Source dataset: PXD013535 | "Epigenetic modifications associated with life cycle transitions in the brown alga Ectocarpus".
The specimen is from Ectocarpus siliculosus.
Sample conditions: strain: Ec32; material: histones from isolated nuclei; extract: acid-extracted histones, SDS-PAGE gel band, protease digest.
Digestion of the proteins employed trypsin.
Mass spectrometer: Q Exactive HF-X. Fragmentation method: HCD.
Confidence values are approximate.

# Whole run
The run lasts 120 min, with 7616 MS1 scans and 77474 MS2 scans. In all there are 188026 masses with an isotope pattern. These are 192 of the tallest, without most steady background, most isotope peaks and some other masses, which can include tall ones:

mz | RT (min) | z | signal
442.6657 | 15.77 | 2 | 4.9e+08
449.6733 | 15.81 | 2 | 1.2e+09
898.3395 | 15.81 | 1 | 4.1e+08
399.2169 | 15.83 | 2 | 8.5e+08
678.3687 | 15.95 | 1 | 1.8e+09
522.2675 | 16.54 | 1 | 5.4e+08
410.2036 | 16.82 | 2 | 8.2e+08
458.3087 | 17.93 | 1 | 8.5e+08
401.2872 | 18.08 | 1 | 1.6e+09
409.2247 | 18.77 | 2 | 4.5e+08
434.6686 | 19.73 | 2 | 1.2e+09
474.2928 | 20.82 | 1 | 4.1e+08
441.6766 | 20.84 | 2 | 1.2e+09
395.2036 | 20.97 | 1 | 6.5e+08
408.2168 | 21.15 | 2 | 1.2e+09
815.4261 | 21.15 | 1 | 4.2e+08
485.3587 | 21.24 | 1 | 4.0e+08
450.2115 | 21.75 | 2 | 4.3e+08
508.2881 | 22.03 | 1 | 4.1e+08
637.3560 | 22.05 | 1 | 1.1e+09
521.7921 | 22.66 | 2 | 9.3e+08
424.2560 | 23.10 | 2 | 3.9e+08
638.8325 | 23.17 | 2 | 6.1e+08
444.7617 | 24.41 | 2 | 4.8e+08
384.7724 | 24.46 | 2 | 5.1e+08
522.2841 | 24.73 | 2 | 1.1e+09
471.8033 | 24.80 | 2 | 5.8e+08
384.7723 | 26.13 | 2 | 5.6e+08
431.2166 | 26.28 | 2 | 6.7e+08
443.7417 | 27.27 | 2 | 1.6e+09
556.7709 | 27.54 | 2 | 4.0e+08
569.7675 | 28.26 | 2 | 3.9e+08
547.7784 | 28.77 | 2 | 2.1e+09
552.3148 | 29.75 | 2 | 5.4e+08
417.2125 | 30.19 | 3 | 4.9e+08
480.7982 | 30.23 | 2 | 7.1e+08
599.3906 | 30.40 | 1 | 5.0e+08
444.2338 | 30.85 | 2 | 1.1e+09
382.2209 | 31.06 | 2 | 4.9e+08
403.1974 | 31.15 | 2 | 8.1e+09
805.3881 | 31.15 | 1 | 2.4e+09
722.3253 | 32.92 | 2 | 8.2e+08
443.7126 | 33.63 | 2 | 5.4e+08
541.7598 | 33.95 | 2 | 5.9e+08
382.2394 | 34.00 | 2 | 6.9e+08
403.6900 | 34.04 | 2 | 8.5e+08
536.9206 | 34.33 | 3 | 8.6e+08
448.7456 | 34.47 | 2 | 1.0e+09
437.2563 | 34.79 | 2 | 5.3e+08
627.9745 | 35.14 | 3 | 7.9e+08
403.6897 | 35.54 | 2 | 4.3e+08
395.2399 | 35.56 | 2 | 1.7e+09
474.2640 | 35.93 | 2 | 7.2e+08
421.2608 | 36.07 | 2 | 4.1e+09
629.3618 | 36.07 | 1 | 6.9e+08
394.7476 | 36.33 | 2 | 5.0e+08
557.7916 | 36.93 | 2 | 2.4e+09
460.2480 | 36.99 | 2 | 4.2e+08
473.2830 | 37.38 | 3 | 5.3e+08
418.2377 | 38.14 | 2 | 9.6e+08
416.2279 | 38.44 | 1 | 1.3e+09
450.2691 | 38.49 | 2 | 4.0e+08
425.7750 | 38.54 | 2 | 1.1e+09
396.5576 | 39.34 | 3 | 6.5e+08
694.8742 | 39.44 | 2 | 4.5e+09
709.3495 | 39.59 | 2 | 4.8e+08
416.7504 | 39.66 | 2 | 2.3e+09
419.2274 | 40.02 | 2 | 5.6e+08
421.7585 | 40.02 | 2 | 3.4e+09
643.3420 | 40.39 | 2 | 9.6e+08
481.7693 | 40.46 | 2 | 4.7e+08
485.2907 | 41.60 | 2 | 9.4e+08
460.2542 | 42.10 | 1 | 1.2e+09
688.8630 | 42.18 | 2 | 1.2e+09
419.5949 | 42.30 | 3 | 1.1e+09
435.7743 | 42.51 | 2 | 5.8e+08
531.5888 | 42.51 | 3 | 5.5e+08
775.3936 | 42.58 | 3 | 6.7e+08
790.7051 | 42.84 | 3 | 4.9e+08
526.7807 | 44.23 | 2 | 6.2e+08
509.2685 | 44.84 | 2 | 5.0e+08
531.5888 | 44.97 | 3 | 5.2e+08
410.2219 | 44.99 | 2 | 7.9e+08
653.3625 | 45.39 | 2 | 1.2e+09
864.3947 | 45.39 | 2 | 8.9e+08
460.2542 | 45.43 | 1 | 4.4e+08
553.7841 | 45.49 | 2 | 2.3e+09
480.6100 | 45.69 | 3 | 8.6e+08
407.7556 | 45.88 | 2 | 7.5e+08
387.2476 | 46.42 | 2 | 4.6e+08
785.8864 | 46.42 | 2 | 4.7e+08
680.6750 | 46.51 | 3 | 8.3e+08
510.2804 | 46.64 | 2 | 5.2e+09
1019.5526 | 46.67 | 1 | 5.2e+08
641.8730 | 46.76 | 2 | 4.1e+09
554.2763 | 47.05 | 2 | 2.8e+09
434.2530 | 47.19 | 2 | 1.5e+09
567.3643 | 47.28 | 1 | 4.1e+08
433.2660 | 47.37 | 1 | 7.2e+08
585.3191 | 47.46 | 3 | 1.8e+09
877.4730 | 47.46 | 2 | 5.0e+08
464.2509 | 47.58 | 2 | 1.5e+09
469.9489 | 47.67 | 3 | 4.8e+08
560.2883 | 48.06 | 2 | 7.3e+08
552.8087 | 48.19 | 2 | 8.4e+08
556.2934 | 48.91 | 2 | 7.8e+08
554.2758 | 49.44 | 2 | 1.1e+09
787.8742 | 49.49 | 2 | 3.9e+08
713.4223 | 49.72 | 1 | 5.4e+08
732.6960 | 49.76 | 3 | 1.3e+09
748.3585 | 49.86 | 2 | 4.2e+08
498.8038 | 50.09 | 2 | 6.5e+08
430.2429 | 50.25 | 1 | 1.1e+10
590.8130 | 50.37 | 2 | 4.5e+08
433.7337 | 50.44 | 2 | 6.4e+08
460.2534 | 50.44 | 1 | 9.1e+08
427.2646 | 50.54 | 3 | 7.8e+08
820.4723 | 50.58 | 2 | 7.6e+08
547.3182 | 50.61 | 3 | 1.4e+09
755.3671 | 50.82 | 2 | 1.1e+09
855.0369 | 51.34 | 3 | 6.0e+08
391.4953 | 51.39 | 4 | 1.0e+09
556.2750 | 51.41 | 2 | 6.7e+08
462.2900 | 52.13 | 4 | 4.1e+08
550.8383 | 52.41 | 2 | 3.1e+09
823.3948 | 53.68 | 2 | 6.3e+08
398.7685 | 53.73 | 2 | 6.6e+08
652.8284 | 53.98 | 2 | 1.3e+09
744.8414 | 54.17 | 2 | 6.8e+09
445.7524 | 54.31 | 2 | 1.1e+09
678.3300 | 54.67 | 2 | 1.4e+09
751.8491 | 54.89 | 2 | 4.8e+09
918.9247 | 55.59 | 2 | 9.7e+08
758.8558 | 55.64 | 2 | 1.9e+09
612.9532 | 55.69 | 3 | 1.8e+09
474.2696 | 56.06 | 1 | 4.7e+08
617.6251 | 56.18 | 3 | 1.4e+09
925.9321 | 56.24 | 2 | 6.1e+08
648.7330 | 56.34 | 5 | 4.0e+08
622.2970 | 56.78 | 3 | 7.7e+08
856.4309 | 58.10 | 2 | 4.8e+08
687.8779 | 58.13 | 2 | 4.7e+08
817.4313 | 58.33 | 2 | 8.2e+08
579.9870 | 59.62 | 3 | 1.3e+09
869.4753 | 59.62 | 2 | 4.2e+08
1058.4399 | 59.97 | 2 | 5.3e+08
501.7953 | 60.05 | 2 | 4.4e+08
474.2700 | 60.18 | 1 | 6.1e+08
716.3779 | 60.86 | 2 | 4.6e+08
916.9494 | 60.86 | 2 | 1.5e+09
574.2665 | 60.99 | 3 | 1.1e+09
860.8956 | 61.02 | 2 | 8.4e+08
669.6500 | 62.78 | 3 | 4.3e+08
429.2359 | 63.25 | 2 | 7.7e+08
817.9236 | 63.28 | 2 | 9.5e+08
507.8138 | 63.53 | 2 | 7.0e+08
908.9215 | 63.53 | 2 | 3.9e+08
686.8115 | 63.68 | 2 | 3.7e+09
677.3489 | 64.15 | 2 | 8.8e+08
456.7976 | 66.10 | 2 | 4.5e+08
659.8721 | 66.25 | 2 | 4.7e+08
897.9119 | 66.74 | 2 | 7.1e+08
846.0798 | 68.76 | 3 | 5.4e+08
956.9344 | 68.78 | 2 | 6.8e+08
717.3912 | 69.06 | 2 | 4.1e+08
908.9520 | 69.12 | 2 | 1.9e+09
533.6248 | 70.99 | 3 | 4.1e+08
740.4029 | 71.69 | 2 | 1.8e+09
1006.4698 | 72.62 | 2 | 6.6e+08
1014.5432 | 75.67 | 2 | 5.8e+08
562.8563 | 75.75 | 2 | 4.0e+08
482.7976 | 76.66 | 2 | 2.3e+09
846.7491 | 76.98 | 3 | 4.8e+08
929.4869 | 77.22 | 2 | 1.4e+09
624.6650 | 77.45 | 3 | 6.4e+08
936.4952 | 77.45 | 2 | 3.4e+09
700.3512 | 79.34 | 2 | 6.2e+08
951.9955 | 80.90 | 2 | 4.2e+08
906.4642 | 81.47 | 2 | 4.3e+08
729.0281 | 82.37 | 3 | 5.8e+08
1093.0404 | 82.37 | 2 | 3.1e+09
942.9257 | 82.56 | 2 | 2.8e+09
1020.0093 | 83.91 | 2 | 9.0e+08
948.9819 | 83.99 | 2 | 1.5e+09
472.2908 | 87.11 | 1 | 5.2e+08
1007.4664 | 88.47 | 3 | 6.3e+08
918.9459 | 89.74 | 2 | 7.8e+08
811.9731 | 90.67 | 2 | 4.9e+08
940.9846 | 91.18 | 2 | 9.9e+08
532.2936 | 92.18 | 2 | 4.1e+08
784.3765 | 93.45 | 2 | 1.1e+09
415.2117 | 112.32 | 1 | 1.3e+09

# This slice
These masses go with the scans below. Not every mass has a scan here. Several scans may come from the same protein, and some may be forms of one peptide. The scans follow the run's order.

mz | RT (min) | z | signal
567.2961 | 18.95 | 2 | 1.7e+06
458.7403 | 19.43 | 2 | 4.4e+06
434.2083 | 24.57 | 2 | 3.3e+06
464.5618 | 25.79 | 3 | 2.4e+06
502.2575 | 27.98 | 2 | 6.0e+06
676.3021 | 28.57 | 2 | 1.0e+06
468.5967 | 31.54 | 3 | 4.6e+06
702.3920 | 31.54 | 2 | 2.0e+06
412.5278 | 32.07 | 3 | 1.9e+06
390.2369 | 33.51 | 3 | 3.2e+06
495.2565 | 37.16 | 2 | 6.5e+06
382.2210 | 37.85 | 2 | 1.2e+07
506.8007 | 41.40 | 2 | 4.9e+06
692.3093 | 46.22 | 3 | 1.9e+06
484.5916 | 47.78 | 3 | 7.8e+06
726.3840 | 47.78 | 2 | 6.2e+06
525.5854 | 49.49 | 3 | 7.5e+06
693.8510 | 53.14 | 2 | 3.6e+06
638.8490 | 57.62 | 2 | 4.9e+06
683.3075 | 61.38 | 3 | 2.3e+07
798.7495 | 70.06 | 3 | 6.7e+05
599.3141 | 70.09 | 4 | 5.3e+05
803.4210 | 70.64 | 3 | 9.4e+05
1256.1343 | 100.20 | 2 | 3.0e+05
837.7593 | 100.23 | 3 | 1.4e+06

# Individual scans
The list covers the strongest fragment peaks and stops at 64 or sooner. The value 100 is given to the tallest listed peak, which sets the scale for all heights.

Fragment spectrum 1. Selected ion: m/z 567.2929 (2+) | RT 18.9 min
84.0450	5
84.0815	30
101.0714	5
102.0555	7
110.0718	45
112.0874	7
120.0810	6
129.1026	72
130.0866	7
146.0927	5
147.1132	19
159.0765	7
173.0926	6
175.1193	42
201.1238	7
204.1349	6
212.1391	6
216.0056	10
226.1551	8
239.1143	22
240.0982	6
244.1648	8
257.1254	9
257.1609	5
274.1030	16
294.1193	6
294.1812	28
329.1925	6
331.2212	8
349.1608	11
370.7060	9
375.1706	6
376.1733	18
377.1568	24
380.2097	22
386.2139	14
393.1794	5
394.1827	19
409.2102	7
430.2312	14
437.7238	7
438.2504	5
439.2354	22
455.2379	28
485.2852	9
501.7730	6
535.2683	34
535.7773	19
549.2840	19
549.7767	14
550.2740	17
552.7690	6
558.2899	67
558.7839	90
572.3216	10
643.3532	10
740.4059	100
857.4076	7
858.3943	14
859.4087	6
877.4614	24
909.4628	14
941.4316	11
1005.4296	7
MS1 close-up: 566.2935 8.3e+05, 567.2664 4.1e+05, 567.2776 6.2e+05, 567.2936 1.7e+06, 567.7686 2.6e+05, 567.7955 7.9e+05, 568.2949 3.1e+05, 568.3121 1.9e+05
Peak annotations: 84.0450 [imm. E-H2O]; 84.0815 [imm. K-NH3]; 102.0555 [imm. E]; 112.0874 [imm. R-NH3]; 175.1193 [y1]; 331.2212 [y2]; 375.1706 [b3]; 380.2097 [y6++]; 393.1794 [b7-H2O++]; 437.7238 [y7++]; 501.7730 [y8++]; 558.2899 [prec-H2O++]; 558.7839 [prec-NH3++]; 857.4076 [y7-NH3]
Top candidate: MKDLEGERR
Probability correct: 0.55
Other possibilities: another sequence or form 0.45

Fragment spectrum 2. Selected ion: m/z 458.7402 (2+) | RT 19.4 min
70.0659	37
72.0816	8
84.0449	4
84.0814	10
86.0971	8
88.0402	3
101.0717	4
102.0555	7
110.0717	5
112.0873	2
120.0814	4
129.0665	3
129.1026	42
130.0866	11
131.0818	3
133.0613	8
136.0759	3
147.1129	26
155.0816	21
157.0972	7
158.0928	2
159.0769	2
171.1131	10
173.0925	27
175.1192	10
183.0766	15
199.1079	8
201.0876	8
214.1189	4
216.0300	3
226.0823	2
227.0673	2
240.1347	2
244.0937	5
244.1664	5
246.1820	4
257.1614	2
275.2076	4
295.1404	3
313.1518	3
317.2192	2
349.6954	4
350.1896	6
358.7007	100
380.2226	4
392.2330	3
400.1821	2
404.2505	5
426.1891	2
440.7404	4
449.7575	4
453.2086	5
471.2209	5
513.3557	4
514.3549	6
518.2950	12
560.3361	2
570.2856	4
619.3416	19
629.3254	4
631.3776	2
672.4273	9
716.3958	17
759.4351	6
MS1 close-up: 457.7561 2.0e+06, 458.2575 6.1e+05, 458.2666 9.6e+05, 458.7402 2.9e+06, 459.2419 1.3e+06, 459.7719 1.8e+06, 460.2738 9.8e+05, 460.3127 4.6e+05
Peak annotations: 70.0659 [imm. P]; 72.0816 [imm. V]; 84.0449 [imm. E-H2O]; 84.0814 [imm. K-NH3]; 102.0555 [a1]; 129.1026 [y1-H2O]; 130.0866 [y1-NH3]; 131.0818 [internal-SA-CO]; 147.1129 [y1]; 159.0769 [internal-SA]; 171.1131 [internal-AV]; 173.0925 [a2]; 183.0766 [b2-H2O]; 199.1079 [internal-PT]; 201.0876 [b2]; 246.1820 [y2]; 295.1404 [internal-PTN-H2O]; 313.1518 [internal-PTN]; 317.2192 [y3]; 349.6954 [y7-H2O++]; 350.1896 [y7-NH3++]; 358.7007 [y7++]; 400.1821 [internal-PTNS]; 404.2505 [y4]; 471.2209 [internal-PTNSA]; 518.2950 [y5]; 570.2856 [internal-PTNSAV]; 619.3416 [y6]; 716.3958 [y7]
Top candidate: EAPTNSAVK
Probability correct: 0.99

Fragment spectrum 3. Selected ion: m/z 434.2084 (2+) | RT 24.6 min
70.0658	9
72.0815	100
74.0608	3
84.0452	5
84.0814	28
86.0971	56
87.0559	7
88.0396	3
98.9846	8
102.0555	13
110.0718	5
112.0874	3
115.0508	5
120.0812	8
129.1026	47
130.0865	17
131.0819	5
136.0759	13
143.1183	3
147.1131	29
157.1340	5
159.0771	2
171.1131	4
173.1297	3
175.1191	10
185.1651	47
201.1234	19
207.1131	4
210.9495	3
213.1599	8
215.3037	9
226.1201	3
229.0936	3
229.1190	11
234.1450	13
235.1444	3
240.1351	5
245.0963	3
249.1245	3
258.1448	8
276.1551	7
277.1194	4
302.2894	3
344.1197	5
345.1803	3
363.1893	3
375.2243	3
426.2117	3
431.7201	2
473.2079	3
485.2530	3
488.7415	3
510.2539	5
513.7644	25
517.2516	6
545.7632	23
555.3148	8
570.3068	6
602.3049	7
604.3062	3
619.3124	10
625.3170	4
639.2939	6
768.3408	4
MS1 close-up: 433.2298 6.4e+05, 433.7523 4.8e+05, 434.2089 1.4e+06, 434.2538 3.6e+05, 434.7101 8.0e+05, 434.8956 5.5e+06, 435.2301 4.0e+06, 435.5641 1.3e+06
Peak annotations: 72.0815 [imm. V]; 84.0452 [imm. E-H2O]; 84.0814 [imm. K-NH3]; 102.0555 [imm. E]; 120.0812 [imm. F]; 129.1026 [y1-H2O]; 130.0865 [y1-NH3]; 147.1131 [y1]; 201.1234 [a2]; 229.1190 [b2]; 234.1450 [y2]; 345.1803 [y3-H2O]; 363.1893 [y3]; 510.2539 [y4]; 639.2939 [y5]; 768.3408 [y6]
Top candidate: VEEFESK
Probability correct: 0.99

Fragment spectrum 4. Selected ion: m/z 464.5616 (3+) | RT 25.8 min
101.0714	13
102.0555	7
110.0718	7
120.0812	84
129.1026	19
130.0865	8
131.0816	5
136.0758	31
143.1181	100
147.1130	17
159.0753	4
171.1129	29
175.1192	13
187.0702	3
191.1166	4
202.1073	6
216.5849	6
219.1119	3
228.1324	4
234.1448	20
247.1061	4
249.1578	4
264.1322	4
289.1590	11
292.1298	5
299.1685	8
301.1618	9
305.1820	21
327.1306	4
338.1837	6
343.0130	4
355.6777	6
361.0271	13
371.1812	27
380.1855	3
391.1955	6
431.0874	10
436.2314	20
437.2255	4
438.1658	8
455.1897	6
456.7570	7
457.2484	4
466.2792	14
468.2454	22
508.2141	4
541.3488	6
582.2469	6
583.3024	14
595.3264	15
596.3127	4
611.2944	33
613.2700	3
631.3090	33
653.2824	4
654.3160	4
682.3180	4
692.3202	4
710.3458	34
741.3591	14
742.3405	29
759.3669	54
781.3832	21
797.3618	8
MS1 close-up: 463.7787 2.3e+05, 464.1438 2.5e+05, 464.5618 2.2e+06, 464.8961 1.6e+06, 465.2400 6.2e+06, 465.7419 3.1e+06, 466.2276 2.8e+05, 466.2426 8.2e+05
Peak annotations: 102.0555 [imm. E]; 120.0812 [imm. F]; 129.1026 [y1-H2O]; 130.0865 [y1-NH3]; 136.0758 [imm. Y]; 147.1130 [y1]; 289.1590 [y4-H2O++]; 301.1618 [b3]; 355.6777 [y5++]; 391.1955 [y6++]; 455.1897 [b8-NH3++]; 466.2792 [y3]; 583.3024 [a5]; 595.3264 [y4]; 611.2944 [b5]; 710.3458 [y5]; 781.3832 [y6]; 797.3618 [b7]
Top candidate: RSGYFADEYRK
Probability correct: 0.99
Further peaks fit a co-eluting peptide: AVQYYASK (2+, m/z 465.24): 171.1129 [b2]; 234.1448 [y2]; 305.1820 [y3]; 468.2454 [y4]; 631.3090 [y5]; 759.3669 [y6]

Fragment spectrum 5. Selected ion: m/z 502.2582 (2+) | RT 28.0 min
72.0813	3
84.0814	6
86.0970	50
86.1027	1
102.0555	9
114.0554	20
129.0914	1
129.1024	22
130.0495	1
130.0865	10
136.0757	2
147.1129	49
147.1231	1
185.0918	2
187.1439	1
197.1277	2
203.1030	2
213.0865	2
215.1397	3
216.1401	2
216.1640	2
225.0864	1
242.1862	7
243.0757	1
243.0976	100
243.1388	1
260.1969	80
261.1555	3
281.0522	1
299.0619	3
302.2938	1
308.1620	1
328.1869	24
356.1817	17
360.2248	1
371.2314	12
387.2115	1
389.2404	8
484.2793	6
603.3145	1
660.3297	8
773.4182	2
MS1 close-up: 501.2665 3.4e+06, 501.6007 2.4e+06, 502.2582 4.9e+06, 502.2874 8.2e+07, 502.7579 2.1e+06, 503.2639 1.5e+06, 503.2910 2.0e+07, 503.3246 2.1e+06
Peak annotations: 72.0813 [imm. V]; 84.0814 [imm. K-NH3]; 86.0970 [imm. L/I]; 102.0555 [a1]; 129.1024 [y1-H2O]; 130.0865 [y1-NH3]; 147.1129 [y1]; 203.1030 [a2]; 213.0865 [b2-H2O]; 261.1555 [y3]; 360.2248 [y4]; 387.2115 [y8++]; 603.3145 [y6]; 660.3297 [y7]; 773.4182 [y8]
Top candidate: ETLGDQVGGK
Probability correct: 0.85
Other possibilities: another sequence or form 0.15

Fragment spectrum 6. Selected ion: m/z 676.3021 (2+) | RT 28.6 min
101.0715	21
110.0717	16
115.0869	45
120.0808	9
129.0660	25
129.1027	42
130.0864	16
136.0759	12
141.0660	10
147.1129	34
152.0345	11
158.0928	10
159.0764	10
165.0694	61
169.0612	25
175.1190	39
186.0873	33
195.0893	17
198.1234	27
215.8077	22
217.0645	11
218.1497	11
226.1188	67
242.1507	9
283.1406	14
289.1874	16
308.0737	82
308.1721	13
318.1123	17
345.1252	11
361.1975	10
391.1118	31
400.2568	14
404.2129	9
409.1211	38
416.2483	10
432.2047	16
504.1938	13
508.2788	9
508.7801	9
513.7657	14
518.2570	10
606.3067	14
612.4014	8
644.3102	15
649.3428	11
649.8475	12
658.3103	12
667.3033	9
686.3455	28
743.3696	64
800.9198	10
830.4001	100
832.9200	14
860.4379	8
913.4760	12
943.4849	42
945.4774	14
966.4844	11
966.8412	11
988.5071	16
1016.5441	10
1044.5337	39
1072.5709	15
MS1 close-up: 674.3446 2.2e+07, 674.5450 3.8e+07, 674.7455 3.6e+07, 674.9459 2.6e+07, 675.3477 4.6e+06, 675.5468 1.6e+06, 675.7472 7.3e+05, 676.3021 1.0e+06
Peak annotations: 129.1027 [y1-H2O]; 130.0864 [y1-NH3]; 147.1129 [y1]; 218.1497 [y2]; 226.1188 [internal-GPA]; 283.1406 [internal-PAN]; 289.1874 [y3]; 308.0737 [b2]; 345.1252 [b3-CH4SO]; 391.1118 [b3-H2O]; 404.2129 [y4]; 409.1211 [b3]; 504.1938 [b4-H2O]; 513.7657 [y11-H2O++]; 518.2570 [y5]; 667.3033 [prec-H2O++]; 686.3455 [y7]; 743.3696 [y8]; 830.4001 [y9]; 943.4849 [y10]; 1044.5337 [y11]
Top candidate: M[Oxidation]C[Carbamidomethyl]TLSGPANDAAK
Probability correct: 0.99

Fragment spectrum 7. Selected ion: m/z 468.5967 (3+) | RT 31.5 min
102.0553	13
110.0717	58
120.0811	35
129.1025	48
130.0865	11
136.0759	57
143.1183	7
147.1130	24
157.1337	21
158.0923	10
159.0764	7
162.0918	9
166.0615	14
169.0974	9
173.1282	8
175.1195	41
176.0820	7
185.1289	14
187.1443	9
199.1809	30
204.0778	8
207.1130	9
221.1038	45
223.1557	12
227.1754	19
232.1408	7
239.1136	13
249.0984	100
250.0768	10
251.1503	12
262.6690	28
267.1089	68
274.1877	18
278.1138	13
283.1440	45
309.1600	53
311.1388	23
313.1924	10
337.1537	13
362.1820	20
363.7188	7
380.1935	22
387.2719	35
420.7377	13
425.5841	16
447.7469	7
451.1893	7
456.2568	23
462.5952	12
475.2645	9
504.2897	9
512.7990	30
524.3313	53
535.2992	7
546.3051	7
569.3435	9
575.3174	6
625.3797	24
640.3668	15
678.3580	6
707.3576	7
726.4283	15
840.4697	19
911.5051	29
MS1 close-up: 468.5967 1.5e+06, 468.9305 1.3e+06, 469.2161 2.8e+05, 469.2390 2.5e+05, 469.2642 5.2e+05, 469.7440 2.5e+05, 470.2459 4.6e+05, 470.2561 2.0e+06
Peak annotations: 102.0553 [a1]; 110.0717 [imm. H]; 157.1337 [internal-LA-CO]; 158.0923 [y1-NH3]; 175.1195 [y1]; 185.1289 [internal-LA]; 199.1809 [internal-IL-CO]; 223.1557 [internal-HI-CO]; 227.1754 [internal-IL]; 239.1136 [a2]; 249.0984 [b2-H2O]; 251.1503 [internal-HI]; 262.6690 [y4++]; 267.1089 [b2]; 274.1877 [y2]; 313.1924 [y5++]; 362.1820 [b3-H2O]; 363.7188 [y6++]; 380.1935 [b3]; 387.2719 [y3]; 420.7377 [y7++]; 425.5841 [y11+++]; 447.7469 [y8-NH3++]; 456.2568 [y8++]; 462.5952 [prec-H2O+++]; 475.2645 [b4-H2O]; 504.2897 [y9-NH3++]; 512.7990 [y9++]; 524.3313 [y4]; 546.3051 [b5-H2O]; 569.3435 [y10++]; 625.3797 [y5]; 678.3580 [b6]; 726.4283 [y6]; 840.4697 [y7]; 911.5051 [y8]
Top candidate: EHILANTTHIVR
Probability correct: 0.99

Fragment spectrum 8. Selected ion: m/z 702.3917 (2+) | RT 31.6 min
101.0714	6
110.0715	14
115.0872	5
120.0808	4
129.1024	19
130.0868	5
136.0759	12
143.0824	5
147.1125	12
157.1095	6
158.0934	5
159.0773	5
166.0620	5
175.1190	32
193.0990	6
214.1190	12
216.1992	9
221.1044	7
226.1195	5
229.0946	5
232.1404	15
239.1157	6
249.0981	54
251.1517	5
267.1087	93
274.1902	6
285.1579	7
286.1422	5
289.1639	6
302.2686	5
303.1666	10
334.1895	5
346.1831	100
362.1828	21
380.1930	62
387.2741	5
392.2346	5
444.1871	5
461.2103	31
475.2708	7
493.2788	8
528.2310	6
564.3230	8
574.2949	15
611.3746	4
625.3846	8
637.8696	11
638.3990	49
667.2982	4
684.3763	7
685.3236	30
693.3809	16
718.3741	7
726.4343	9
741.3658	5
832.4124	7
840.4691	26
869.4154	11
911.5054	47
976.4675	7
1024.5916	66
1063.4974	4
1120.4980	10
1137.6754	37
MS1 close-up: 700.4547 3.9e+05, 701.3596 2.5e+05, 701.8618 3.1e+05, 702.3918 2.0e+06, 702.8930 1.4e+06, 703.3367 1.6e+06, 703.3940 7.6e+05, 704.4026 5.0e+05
Same neutral mass as scan 7, at another charge and at about the same time. Recurring here: scan 7's b3, y1, y2, y3, y5, y6, y7 and y8.
Peak annotations: 110.0715 [imm. H]; 157.1095 [y1-H2O]; 158.0934 [y1-NH3]; 175.1190 [y1]; 239.1157 [a2]; 249.0981 [b2-H2O]; 251.1517 [internal-HI]; 267.1087 [b2]; 274.1902 [y2]; 362.1828 [b3-H2O]; 380.1930 [b3]; 387.2741 [y3]; 475.2708 [b4-H2O]; 493.2788 [b4]; 564.3230 [b5]; 625.3846 [y5]; 637.8696 [y11++]; 693.3809 [prec-H2O++]; 726.4343 [y6]; 840.4691 [y7]; 911.5054 [y8]; 1024.5916 [y9]; 1137.6754 [y10]
Top candidate: EHILANTTHIVR
Probability correct: 0.99

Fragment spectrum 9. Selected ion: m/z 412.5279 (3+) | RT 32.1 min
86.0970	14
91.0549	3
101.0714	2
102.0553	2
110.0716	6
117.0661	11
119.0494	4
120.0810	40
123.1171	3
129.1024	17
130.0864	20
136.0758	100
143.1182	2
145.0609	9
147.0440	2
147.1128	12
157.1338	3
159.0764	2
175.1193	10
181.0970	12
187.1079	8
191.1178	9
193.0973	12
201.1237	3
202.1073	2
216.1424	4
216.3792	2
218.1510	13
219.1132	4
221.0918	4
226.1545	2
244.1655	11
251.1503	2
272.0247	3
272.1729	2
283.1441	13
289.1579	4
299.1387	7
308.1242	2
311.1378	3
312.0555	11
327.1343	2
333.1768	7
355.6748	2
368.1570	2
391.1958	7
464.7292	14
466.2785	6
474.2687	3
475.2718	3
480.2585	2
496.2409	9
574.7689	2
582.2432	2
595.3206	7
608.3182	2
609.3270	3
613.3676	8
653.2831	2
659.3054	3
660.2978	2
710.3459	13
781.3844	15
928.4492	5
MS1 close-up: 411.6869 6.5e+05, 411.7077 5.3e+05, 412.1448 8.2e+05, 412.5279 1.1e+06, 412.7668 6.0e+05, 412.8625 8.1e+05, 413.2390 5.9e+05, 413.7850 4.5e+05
Compared with scan 4, this peptide measures about 156.10 Da lighter. Shared peaks include scan 4's y1, y3, y4, y5, y5++, y6 and y6++. Shifted by that mass: that scan's b3 to 145.0609 (b2 here).
Peak annotations: 102.0553 [imm. E]; 117.0661 [a2]; 120.0810 [imm. F]; 129.1024 [y1-H2O]; 130.0864 [y1-NH3]; 136.0758 [imm. Y]; 145.0609 [b2]; 147.1128 [y1]; 191.1178 [internal-FA-CO]; 193.0973 [internal-GY-CO]; 219.1132 [internal-FA]; 221.0918 [internal-GY]; 283.1441 [internal-YF-CO]; 289.1579 [y4-H2O++]; 308.1242 [b3]; 311.1378 [internal-YF]; 355.6748 [y5++]; 391.1958 [y6++]; 464.7292 [y7++]; 466.2785 [y3]; 574.7689 [y9++]; 595.3206 [y4]; 710.3459 [y5]; 781.3844 [y6]; 928.4492 [y7]
Top candidate: SGYFADEYRK
Probability correct: 0.99

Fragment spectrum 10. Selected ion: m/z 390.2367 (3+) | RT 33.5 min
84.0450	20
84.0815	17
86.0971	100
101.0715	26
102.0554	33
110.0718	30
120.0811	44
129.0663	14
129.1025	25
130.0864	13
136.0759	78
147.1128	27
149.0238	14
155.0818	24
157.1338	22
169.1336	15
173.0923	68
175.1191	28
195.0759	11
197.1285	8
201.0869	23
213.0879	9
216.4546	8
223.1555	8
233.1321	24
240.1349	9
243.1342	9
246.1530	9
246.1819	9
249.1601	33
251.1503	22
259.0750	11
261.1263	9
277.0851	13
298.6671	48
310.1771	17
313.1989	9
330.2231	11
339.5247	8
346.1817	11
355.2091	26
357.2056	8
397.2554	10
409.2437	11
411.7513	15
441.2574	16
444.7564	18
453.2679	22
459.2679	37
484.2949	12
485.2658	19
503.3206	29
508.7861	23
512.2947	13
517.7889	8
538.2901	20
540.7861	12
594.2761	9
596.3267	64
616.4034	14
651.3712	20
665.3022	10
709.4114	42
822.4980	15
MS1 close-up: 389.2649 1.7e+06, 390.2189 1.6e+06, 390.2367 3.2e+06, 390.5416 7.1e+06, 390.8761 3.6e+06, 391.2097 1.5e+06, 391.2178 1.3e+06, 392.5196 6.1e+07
Peak annotations: 84.0450 [imm. Q-NH3]; 84.0815 [imm. K-NH3]; 86.0971 [imm. L/I]; 101.0715 [imm. Q]; 110.0718 [imm. H]; 120.0811 [b2-NH3++]; 129.1025 [y1-H2O]; 130.0864 [y1-NH3]; 147.1128 [y1]; 313.1989 [b3]; 397.2554 [y3]; 441.2574 [b4]; 512.2947 [b5]
Top candidate: RVGQAFLHLK
Probability correct: 0.99

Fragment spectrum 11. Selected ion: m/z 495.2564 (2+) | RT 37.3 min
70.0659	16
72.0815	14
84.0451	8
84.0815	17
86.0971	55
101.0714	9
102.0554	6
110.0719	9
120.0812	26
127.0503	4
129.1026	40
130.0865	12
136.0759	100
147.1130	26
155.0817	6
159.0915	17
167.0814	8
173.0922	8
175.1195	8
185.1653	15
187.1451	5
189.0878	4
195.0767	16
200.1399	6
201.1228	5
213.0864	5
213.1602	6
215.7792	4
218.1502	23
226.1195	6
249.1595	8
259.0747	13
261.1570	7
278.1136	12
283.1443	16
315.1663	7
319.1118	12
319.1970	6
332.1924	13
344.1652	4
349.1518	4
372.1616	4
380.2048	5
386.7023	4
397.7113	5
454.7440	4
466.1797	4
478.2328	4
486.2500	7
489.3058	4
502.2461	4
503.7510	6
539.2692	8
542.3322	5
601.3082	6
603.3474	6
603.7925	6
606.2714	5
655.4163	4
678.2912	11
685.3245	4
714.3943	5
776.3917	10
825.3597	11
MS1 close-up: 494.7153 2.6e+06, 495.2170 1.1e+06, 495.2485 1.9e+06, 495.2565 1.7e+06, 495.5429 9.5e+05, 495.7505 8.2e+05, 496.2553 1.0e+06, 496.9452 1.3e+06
Peak annotations: 72.0815 [imm. V]; 84.0451 [imm. E-H2O]; 84.0815 [imm. K-NH3]; 102.0554 [a1]; 129.1026 [y1-H2O]; 130.0865 [y1-NH3]; 147.1130 [y1]; 159.0915 [imm. W]; 173.0922 [a2]; 200.1399 [y2-H2O]; 201.1228 [y2-NH3]; 218.1502 [y2]; 319.1970 [y3]; 386.7023 [y7-NH3++]; 486.2500 [prec-H2O++]; 489.3058 [y5]; 603.3474 [y6]
Top candidate: EAWNAVTAK
Probability correct: 0.99

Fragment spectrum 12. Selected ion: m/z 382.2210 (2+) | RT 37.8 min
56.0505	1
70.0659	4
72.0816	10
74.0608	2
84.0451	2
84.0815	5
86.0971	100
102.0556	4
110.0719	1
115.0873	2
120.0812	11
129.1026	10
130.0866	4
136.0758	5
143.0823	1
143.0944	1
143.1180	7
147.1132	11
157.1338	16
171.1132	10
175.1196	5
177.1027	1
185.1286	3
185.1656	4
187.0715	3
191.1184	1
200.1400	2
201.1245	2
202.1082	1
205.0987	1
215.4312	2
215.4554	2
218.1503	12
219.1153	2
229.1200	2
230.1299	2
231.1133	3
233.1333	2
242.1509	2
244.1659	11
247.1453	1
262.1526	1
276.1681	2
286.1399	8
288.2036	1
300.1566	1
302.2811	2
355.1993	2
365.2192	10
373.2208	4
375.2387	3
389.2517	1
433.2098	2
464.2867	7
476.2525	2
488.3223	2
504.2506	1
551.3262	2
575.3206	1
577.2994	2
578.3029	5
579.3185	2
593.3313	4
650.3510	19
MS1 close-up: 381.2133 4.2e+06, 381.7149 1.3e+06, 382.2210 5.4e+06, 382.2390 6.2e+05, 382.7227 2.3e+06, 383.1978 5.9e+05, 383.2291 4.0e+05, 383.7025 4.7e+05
Peak annotations: 72.0816 [imm. V]; 84.0451 [imm. E-H2O]; 84.0815 [imm. K-NH3]; 86.0971 [imm. L/I]; 102.0556 [imm. E]; 120.0812 [imm. F]; 129.1026 [y1-H2O]; 130.0866 [y1-NH3]; 143.1180 [a2]; 147.1132 [y1]; 171.1132 [b2]; 187.0715 [internal-GE]; 191.1184 [internal-FA-CO]; 200.1400 [y2-H2O]; 201.1245 [y2-NH3]; 218.1503 [y2]; 219.1153 [internal-FA]; 229.1200 [internal-EV]; 247.1453 [internal-VF]; 286.1399 [internal-GEV]; 300.1566 [b3]; 365.2192 [y3]; 373.2208 [prec-H2O++]; 433.2098 [internal-GEVF]; 464.2867 [y4]; 575.3206 [y5-H2O]; 593.3313 [y5]; 650.3510 [y6]
Top candidate: LGEVFAK
Probability correct: 0.95

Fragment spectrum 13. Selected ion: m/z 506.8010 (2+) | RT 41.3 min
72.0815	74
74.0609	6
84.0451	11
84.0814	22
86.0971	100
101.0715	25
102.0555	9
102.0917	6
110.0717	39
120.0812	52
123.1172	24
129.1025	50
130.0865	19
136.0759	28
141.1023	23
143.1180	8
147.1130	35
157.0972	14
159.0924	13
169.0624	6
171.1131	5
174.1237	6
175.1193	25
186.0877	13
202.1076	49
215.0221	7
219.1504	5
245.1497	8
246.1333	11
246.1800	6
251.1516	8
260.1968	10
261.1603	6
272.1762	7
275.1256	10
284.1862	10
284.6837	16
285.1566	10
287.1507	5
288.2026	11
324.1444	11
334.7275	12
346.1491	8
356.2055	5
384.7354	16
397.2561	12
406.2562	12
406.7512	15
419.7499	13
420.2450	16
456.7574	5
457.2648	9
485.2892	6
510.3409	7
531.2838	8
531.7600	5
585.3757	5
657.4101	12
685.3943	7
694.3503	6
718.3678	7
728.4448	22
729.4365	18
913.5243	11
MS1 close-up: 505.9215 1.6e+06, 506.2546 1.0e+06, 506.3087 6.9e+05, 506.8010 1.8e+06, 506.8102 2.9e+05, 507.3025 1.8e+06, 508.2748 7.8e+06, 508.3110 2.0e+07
Relative to scan 10, this peptide measures about 156.10 Da lighter. Shared peaks include that scan's y1 and y3. Shifted by that mass: scan 10's b3 to 157.0972 (b2 here), b4 to 285.1566 (b3 here).
Peak annotations: 72.0815 [imm. V]; 84.0451 [imm. Q-NH3]; 84.0814 [imm. K-NH3]; 86.0971 [imm. L/I]; 101.0715 [imm. Q]; 110.0717 [imm. H]; 120.0812 [imm. F]; 129.1025 [a2]; 130.0865 [y1-NH3]; 147.1130 [y1]; 157.0972 [b2]; 186.0877 [internal-GQ]; 251.1516 [internal-LH]; 260.1968 [y2]; 261.1603 [internal-FL]; 285.1566 [b3]; 397.2561 [y3]; 420.2450 [y7-NH3++]; 457.2648 [y8++]; 510.3409 [y4]; 657.4101 [y5]; 728.4448 [y6]; 913.5243 [y8]
Top candidate: VGQAFLHLK
Probability correct: 0.99

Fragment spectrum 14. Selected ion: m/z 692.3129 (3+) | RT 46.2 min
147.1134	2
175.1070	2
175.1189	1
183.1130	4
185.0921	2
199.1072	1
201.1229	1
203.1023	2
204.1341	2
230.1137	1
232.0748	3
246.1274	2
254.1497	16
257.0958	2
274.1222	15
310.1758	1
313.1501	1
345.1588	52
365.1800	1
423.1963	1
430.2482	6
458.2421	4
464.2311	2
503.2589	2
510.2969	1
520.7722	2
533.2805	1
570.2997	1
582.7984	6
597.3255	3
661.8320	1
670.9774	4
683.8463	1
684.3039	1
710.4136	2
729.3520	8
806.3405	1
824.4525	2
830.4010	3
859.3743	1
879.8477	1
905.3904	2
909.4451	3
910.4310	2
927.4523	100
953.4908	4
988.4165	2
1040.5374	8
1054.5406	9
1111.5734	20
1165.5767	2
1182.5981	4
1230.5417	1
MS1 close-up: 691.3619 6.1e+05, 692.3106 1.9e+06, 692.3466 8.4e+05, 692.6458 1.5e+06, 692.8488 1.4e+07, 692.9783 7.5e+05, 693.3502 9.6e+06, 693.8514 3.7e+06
Peak annotations: no assignments
Top candidate: unassigned

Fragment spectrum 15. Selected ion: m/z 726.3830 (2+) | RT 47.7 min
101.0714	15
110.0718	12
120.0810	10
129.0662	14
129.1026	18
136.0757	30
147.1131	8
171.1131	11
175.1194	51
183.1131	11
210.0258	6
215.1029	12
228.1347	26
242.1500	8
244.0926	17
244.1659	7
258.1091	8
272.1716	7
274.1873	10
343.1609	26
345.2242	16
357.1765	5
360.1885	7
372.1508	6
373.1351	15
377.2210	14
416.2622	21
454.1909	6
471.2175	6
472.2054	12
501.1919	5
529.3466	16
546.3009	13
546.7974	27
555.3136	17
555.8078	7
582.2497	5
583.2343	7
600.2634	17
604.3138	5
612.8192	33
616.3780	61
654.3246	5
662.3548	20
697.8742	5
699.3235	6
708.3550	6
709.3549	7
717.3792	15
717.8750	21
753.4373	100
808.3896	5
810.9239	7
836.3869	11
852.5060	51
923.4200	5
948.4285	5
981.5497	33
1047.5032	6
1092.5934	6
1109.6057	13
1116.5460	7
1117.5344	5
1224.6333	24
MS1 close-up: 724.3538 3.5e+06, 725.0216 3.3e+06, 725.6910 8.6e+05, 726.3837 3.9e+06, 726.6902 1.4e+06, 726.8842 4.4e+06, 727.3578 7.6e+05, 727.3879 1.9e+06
Peak annotations: 101.0714 [a2]; 110.0718 [imm. H]; 129.0662 [b2]; 171.1131 [internal-AV]; 175.1194 [y1]; 215.1029 [internal-VD]; 228.1347 [b3]; 242.1500 [internal-AAV]; 244.0926 [internal-DQ]; 258.1091 [internal-QE]; 274.1873 [y2]; 343.1609 [b4]; 345.2242 [y3]; 357.1765 [internal-QEV]; 373.1351 [internal-DQE]; 377.2210 [y7++]; 416.2622 [y4]; 454.1909 [b5-NH3]; 471.2175 [b5]; 472.2054 [internal-VDQE]; 529.3466 [y5]; 546.3009 [y10-H2O++]; 546.7974 [y10-NH3++]; 582.2497 [b6-H2O]; 583.2343 [b6-NH3]; 600.2634 [b6]; 612.8192 [y11++]; 616.3780 [y6]; 662.3548 [y12++]; 697.8742 [y13++]; 717.3792 [prec-H2O++]; 717.8750 [prec-NH3++]; 753.4373 [y7]; 808.3896 [a8]; 836.3869 [b8]; 852.5060 [y8]; 923.4200 [b9]; 981.5497 [y9]; 1109.6057 [y10]; 1224.6333 [y11]
Top candidate: GAVDQEVHSLAAVR
Probability correct: 0.99

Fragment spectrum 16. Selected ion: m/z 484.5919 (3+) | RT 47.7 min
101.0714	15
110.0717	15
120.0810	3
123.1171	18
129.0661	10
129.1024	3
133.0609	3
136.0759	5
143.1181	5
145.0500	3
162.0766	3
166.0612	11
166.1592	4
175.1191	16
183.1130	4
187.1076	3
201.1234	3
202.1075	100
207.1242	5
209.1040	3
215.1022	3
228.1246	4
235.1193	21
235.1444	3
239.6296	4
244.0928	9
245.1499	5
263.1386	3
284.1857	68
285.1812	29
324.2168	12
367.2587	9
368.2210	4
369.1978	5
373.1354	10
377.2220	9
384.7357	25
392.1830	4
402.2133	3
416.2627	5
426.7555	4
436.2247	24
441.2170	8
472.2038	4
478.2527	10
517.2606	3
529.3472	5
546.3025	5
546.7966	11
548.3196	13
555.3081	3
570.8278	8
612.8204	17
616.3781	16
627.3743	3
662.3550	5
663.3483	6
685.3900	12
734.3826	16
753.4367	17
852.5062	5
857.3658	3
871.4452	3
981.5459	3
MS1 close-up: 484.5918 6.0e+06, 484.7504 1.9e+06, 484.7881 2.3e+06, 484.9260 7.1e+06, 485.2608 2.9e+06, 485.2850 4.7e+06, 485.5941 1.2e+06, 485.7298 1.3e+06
The same neutral mass as scan 15, in a different charge state and at about the same time. The peaks in common include scan 15's y5, y6, y7, y7++, y8, y9, y11++ and y12++.
Peak annotations: 101.0714 [a2]; 110.0717 [imm. H]; 129.0661 [b2]; 175.1191 [y1]; 368.2210 [y7-H2O++]; 373.1354 [internal-DQE]; 377.2220 [y7++]; 416.2627 [y4]; 426.7555 [y8++]; 472.2038 [internal-VDQE]; 529.3472 [y5]; 546.3025 [y10-H2O++]; 546.7966 [y10-NH3++]; 555.3081 [y10++]; 612.8204 [y11++]; 616.3781 [y6]; 662.3550 [y12++]; 753.4367 [y7]; 852.5062 [y8]; 981.5459 [y9]
Top candidate: GAVDQEVHSLAAVR
Probability correct: 0.99

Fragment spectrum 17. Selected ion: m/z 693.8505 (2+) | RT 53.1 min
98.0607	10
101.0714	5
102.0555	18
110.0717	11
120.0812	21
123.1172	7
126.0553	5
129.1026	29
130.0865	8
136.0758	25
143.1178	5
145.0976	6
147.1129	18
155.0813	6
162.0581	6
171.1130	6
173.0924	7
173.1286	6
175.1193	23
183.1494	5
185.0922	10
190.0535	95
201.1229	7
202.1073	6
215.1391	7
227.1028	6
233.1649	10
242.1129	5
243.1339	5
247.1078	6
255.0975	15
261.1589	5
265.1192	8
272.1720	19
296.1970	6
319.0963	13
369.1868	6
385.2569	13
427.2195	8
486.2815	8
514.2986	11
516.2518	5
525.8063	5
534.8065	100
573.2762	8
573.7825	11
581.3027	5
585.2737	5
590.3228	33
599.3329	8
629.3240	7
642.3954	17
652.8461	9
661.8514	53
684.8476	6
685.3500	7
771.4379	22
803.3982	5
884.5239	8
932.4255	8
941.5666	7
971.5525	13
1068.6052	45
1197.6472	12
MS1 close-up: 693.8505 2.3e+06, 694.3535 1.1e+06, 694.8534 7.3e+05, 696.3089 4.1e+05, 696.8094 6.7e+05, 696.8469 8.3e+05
Peak annotations: 102.0555 [imm. E]; 162.0581 [a1]; 173.1286 [internal-SI-CO]; 175.1193 [y1]; 185.0922 [internal-PS]; 190.0535 [b1]; 201.1229 [internal-SI]; 215.1391 [internal-IE-CO]; 227.1028 [internal-EP]; 243.1339 [internal-IE]; 255.0975 [b2-CH4SO]; 272.1720 [y2]; 319.0963 [b2]; 385.2569 [y3]; 427.2195 [internal-EPSI]; 486.2815 [y8++]; 514.2986 [y4]; 525.8063 [y9-H2O++]; 534.8065 [y9++]; 590.3228 [y10-H2O++]; 599.3329 [y10++]; 642.3954 [y5]; 661.8514 [prec-CH4SO++]; 684.8476 [prec-H2O++]; 685.3500 [prec-H2O++ M+1]; 771.4379 [y6]; 884.5239 [y7]; 971.5525 [y8]; 1068.6052 [y9]; 1197.6472 [y10]
Top candidate: [Acetyl]-M[Oxidation]EPSIEKELPR
Probability correct: 0.99

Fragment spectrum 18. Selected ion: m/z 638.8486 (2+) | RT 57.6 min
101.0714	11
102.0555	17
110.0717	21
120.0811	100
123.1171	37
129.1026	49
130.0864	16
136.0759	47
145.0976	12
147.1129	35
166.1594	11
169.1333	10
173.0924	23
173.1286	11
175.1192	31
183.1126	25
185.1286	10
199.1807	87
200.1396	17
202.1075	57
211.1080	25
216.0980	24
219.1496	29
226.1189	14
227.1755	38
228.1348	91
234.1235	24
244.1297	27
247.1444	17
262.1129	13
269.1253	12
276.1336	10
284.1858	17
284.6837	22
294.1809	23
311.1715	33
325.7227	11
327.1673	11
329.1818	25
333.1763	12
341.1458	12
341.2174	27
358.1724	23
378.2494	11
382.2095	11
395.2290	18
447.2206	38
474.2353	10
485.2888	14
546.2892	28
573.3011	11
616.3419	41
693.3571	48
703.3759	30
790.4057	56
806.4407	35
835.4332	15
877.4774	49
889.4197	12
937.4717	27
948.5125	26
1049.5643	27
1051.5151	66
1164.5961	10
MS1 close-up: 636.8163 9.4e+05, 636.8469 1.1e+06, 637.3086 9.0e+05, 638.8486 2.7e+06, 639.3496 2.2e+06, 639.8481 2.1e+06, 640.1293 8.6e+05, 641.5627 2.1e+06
Peak annotations: 120.0811 [imm. F]; 129.1026 [y1-H2O]; 130.0864 [y1-NH3]; 147.1129 [y1]; 200.1396 [a2]; 211.1080 [b2-NH3]; 228.1348 [b2]; 244.1297 [y2-H2O]; 311.1715 [b3-H2O]; 329.1818 [b3]; 333.1763 [y3]; 358.1724 [internal-NTAA]; 382.2095 [b4-H2O]; 447.2206 [y4]; 546.2892 [y5]; 573.3011 [y11-H2O++]; 693.3571 [y6]; 806.4407 [y7]; 877.4774 [y8]; 948.5125 [y9]; 1049.5643 [y10]
Top candidate: INTAAIFVNADK
Probability correct: 0.99
Further peaks fit a co-eluting peptide: IINFSSPSSLGR (2+, m/z 639.35): 175.1192 [y1]; 227.1755 [b2]; 341.2174 [b3]; 616.3419 [y6]; 703.3759 [y7]; 790.4057 [y8]; 937.4717 [y9]; 1051.5151 [y10]; 1164.5961 [y11]

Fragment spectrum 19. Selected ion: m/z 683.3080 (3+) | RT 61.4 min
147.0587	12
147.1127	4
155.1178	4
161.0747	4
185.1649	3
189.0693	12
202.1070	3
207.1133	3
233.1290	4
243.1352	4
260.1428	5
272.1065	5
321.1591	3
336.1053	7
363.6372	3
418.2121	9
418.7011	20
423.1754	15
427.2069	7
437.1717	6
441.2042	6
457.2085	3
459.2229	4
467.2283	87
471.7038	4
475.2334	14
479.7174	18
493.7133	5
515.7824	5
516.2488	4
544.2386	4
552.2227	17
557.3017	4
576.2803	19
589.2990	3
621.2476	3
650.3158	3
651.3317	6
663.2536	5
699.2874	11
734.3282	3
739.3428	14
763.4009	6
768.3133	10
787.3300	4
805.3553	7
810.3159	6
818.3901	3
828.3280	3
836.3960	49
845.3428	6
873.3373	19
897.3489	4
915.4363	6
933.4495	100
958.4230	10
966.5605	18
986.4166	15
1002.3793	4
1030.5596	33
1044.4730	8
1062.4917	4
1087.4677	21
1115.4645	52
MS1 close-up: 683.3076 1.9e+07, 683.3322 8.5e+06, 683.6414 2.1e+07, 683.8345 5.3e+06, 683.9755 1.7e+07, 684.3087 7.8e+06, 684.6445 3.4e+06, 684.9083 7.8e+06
Peak annotations: no assignments
Top candidate: unidentified

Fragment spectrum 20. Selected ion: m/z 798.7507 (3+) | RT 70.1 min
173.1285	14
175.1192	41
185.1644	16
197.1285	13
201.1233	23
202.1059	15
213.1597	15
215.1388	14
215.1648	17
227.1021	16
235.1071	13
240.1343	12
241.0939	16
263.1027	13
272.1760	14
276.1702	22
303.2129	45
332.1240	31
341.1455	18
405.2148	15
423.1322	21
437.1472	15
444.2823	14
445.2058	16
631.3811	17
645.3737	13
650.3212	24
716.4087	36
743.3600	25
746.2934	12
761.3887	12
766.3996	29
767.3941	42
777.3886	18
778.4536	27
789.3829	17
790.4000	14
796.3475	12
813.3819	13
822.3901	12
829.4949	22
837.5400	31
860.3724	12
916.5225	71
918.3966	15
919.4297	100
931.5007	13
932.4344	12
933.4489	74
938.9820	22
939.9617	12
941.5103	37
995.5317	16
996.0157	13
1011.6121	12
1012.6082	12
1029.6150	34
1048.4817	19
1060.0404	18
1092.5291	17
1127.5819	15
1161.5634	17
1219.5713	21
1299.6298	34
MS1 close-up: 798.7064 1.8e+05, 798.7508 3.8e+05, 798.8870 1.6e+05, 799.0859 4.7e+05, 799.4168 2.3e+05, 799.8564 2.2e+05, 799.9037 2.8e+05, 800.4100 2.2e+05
Peak annotations: 175.1192 [y1]; 276.1702 [b2]; 303.2129 [y2]; 405.2148 [b3]; 645.3737 [y5]; 716.4087 [y6]; 829.4949 [y7]; 916.5225 [y8]; 938.9820 [y17++]; 995.5317 [y18++]; 1011.6121 [y9-H2O]; 1012.6082 [y9-H2O M+1]; 1029.6150 [y9]; 1060.0404 [y19++]; 1092.5291 [b10]
Top candidate: FKELSEEGTAC[Carbamidomethyl]LLSLANIDKR
Probability correct: 0.99

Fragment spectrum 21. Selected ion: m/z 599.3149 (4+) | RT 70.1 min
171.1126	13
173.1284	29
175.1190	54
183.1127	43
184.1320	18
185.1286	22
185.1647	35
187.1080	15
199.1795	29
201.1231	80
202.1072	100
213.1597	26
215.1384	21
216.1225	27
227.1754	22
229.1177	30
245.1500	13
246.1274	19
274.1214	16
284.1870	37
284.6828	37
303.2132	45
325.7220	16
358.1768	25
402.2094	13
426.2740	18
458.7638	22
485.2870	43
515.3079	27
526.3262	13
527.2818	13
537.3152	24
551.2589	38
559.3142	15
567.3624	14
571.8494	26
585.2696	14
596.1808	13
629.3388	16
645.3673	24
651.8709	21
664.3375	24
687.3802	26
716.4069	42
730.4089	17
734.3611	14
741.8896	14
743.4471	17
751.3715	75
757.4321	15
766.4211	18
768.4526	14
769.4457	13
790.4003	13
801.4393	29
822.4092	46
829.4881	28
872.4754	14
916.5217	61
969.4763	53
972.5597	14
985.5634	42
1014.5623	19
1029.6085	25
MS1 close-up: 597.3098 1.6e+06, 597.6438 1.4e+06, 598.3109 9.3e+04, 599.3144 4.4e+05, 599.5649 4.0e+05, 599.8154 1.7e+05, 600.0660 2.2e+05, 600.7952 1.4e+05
The same neutral mass as scan 20, in a different charge state and at about the same time. Shared peaks include scan 20's y1, y2, y5, y6, y7, y8 and y9.
Peak annotations: 175.1190 [y1]; 303.2132 [y2]; 458.7638 [y8++]; 515.3079 [y9++]; 571.8494 [y10++]; 645.3673 [y5]; 651.8709 [y11++]; 687.3802 [y12++]; 716.4069 [y6]; 734.3611 [b6]; 766.4211 [y14++]; 829.4881 [y7]; 916.5217 [y8]; 1029.6085 [y9]
Top candidate: FKELSEEGTAC[Carbamidomethyl]LLSLANIDKR
Probability correct: 0.99

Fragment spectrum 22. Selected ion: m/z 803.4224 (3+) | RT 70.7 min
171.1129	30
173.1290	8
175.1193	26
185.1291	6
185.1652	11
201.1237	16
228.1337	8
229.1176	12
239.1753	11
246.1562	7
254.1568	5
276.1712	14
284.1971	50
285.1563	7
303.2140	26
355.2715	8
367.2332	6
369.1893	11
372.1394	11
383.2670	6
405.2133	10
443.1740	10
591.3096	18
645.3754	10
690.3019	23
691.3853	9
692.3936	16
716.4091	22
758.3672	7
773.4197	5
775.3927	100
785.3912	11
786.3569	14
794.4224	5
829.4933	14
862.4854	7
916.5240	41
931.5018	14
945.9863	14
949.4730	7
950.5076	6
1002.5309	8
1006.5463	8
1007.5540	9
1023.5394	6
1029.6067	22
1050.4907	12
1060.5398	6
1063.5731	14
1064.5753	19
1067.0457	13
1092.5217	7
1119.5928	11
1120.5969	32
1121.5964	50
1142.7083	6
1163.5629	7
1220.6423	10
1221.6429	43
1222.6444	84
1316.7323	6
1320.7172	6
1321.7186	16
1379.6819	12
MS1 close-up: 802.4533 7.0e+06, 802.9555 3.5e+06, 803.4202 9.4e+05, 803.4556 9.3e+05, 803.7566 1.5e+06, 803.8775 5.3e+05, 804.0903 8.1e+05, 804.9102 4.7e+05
Relative to scan 21, the neutral mass is about 14.01 Da heavier. The peaks in common include that scan's y1, y2, y5, y6, y7, y8 and y9. Shifted by that mass, divided by the ion's charge: scan 21's y14++ to 773.4197.
Peak annotations: 175.1193 [y1]; 276.1712 [b2]; 303.2140 [y2]; 405.2133 [b3]; 645.3754 [y5]; 716.4091 [y6]; 773.4197 [y14++]; 829.4933 [y7]; 916.5240 [y8]; 945.9863 [y17++]; 1002.5309 [y18++]; 1029.6067 [y9]; 1067.0457 [y19++]; 1092.5217 [b10]; 1142.7083 [y10]; 1316.7323 [y11]
Top candidate: FKELSEEGTAC[Propionamide]LLSLANIDKR
Probability correct: 0.55
Other possibilities: another sequence or form 0.45

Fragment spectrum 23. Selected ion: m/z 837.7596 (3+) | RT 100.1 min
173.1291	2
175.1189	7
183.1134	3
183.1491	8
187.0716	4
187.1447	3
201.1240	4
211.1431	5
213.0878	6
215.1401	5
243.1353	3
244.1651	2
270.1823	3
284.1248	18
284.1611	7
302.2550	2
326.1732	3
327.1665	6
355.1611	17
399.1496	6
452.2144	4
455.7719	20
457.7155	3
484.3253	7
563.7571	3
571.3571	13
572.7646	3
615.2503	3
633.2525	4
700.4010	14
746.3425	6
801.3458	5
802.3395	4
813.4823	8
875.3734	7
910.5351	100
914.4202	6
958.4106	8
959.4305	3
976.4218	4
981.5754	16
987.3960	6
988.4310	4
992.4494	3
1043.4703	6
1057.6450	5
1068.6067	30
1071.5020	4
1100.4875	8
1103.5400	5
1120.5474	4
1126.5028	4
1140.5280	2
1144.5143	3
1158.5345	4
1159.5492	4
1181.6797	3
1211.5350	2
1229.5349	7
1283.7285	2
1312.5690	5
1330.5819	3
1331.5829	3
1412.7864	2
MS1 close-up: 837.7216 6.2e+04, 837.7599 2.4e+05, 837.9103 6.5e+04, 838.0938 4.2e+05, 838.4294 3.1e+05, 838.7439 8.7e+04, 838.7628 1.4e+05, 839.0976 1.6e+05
Peak annotations: 173.1291 [internal-LS-CO]; 175.1189 [y1]; 183.1134 [internal-LS-H2O]; 183.1491 [internal-PL-CO]; 187.0716 [b2]; 187.1447 [internal-TL-CO]; 201.1240 [internal-LS]; 211.1431 [internal-PL]; 213.0878 [internal-DP]; 215.1401 [internal-TL]; 243.1353 [internal-IE]; 284.1248 [b3]; 327.1665 [a4]; 355.1611 [b4]; 399.1496 [internal-PADD]; 452.2144 [b5]; 455.7719 [y8++]; 484.3253 [y4]; 571.3571 [y5]; 633.2525 [internal-PADDSF]; 700.4010 [y6]; 813.4823 [y7]; 910.5351 [y8]; 981.5754 [y9]; 1068.6067 [y10]; 1100.4875 [b11]; 1181.6797 [y11]; 1229.5349 [b12]; 1312.5690 [b13-H2O]; 1330.5819 [b13]; 1331.5829 [b13 M+1]
Top candidate: ADPAPADDSFIETLSAPLESPLVR
Probability correct: 0.99

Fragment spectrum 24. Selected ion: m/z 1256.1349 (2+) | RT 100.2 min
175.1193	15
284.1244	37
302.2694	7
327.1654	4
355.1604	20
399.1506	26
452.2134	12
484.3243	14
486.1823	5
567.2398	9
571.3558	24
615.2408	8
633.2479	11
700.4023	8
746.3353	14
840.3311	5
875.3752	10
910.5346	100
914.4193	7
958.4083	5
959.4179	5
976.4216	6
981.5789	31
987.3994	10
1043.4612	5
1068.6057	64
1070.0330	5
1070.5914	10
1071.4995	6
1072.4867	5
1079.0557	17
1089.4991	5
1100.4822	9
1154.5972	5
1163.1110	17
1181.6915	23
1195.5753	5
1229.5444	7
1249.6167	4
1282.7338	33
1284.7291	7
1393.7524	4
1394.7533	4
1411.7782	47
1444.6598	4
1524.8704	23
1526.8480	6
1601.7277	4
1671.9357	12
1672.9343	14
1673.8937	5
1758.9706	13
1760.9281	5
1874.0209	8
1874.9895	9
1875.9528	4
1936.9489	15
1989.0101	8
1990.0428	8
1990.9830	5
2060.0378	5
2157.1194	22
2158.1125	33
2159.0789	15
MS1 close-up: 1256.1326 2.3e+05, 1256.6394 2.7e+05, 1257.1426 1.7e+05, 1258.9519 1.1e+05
Same neutral mass as scan 23, in a different charge state and at about the same time. Shared peaks include scan 23's y1, y4, y5, y6, y8, y9, y10 and y11.
Peak annotations: 175.1193 [y1]; 284.1244 [b3]; 327.1654 [a4]; 355.1604 [b4]; 399.1506 [internal-PADD]; 452.2134 [b5]; 484.3243 [y4]; 486.1823 [internal-PADDS]; 567.2398 [internal-PAPADD]; 571.3558 [y5]; 633.2479 [internal-PADDSF]; 700.4023 [y6]; 840.3311 [b9]; 910.5346 [y8]; 981.5789 [y9]; 987.3994 [b10]; 1068.6057 [y10]; 1070.0330 [y20-H2O++]; 1079.0557 [y20++]; 1100.4822 [b11]; 1154.5972 [y22-NH3++]; 1163.1110 [y22++]; 1181.6915 [y11]; 1229.5444 [b12]; 1282.7338 [y12]; 1393.7524 [y13-H2O]; 1394.7533 [y13-NH3]; 1411.7782 [y13]; 1524.8704 [y14]; 1601.7277 [b16]; 1671.9357 [y15]; 1672.9343 [y15 M+1]; 1758.9706 [y16]; 1874.0209 [y17]; 1989.0101 [y18]; 2060.0378 [y19]; 2157.1194 [y20]; 2158.1125 [y20 M+1]
Top candidate: ADPAPADDSFIETLSAPLESPLVR
Probability correct: 0.99

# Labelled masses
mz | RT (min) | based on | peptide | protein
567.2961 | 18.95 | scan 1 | MKDLEGERR (uncertain) | Uncharacterized protein (D7FN77), if the peptide is right
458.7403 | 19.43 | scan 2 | EAPTNSAVK | Uncharacterized protein (D7FN77)
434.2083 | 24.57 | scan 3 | VEEFESK | Uncharacterized protein (D7FN77)
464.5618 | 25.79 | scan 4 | RSGYFADEYRK | Uncharacterized protein (D7FN77)
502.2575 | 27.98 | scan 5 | ETLGDQVGGK | Uncharacterized protein (D7FN77)
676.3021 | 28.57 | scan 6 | M[Oxidation]C[Carbamidomethyl]TLSGPANDAAK | Uncharacterized protein (D7FN77)
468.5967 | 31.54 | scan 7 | EHILANTTHIVR | Uncharacterized protein (D7FN77)
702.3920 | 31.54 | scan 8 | EHILANTTHIVR | Uncharacterized protein (D7FN77)
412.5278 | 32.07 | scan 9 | SGYFADEYRK | Uncharacterized protein (D7FN77)
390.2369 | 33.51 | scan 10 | RVGQAFLHLK | Uncharacterized protein (D7FN77)
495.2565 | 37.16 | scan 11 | EAWNAVTAK | Uncharacterized protein (D7FN77)
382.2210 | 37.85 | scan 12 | LGEVFAK | Uncharacterized protein (D7FN77)
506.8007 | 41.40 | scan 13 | VGQAFLHLK | Uncharacterized protein (D7FN77)
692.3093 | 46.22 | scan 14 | unknown | -
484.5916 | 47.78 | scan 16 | GAVDQEVHSLAAVR | Uncharacterized protein (D7FN77)
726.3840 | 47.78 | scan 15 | GAVDQEVHSLAAVR | Uncharacterized protein (D7FN77)
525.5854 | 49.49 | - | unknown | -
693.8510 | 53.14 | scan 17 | [Acetyl]-M[Oxidation]EPSIEKELPR | Uncharacterized protein (D7FN77)
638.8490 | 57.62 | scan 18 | INTAAIFVNADK | Uncharacterized protein (D7FN77)
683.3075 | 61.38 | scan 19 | unknown | -
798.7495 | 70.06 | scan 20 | FKELSEEGTAC[Carbamidomethyl]LLSLANIDKR | Uncharacterized protein (D7FN77)
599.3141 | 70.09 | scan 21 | FKELSEEGTAC[Carbamidomethyl]LLSLANIDKR | Uncharacterized protein (D7FN77)
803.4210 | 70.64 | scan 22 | FKELSEEGTAC[Propionamide]LLSLANIDKR (uncertain) | Uncharacterized protein (D7FN77), if the peptide is right
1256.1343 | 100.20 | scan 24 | ADPAPADDSFIETLSAPLESPLVR | Uncharacterized protein (D7FN77)
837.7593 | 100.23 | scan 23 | ADPAPADDSFIETLSAPLESPLVR | Uncharacterized protein (D7FN77)

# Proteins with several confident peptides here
- Scans 2, 3, 4, 5, 6, 7, 8, 9, 10, 11, 12, 13, 15, 16, 17, 18, 20, 21, 23 and 24: 16 peptides of Uncharacterized protein (Esi_0177_0008, D7FN77). These scans cover residues 1-11, 17-34, 69-80, 125-133, 176-215, 237-252, 282-294, 301-314 and 325-360 of its 655 residues. Scans 1 and 22 may belong here too.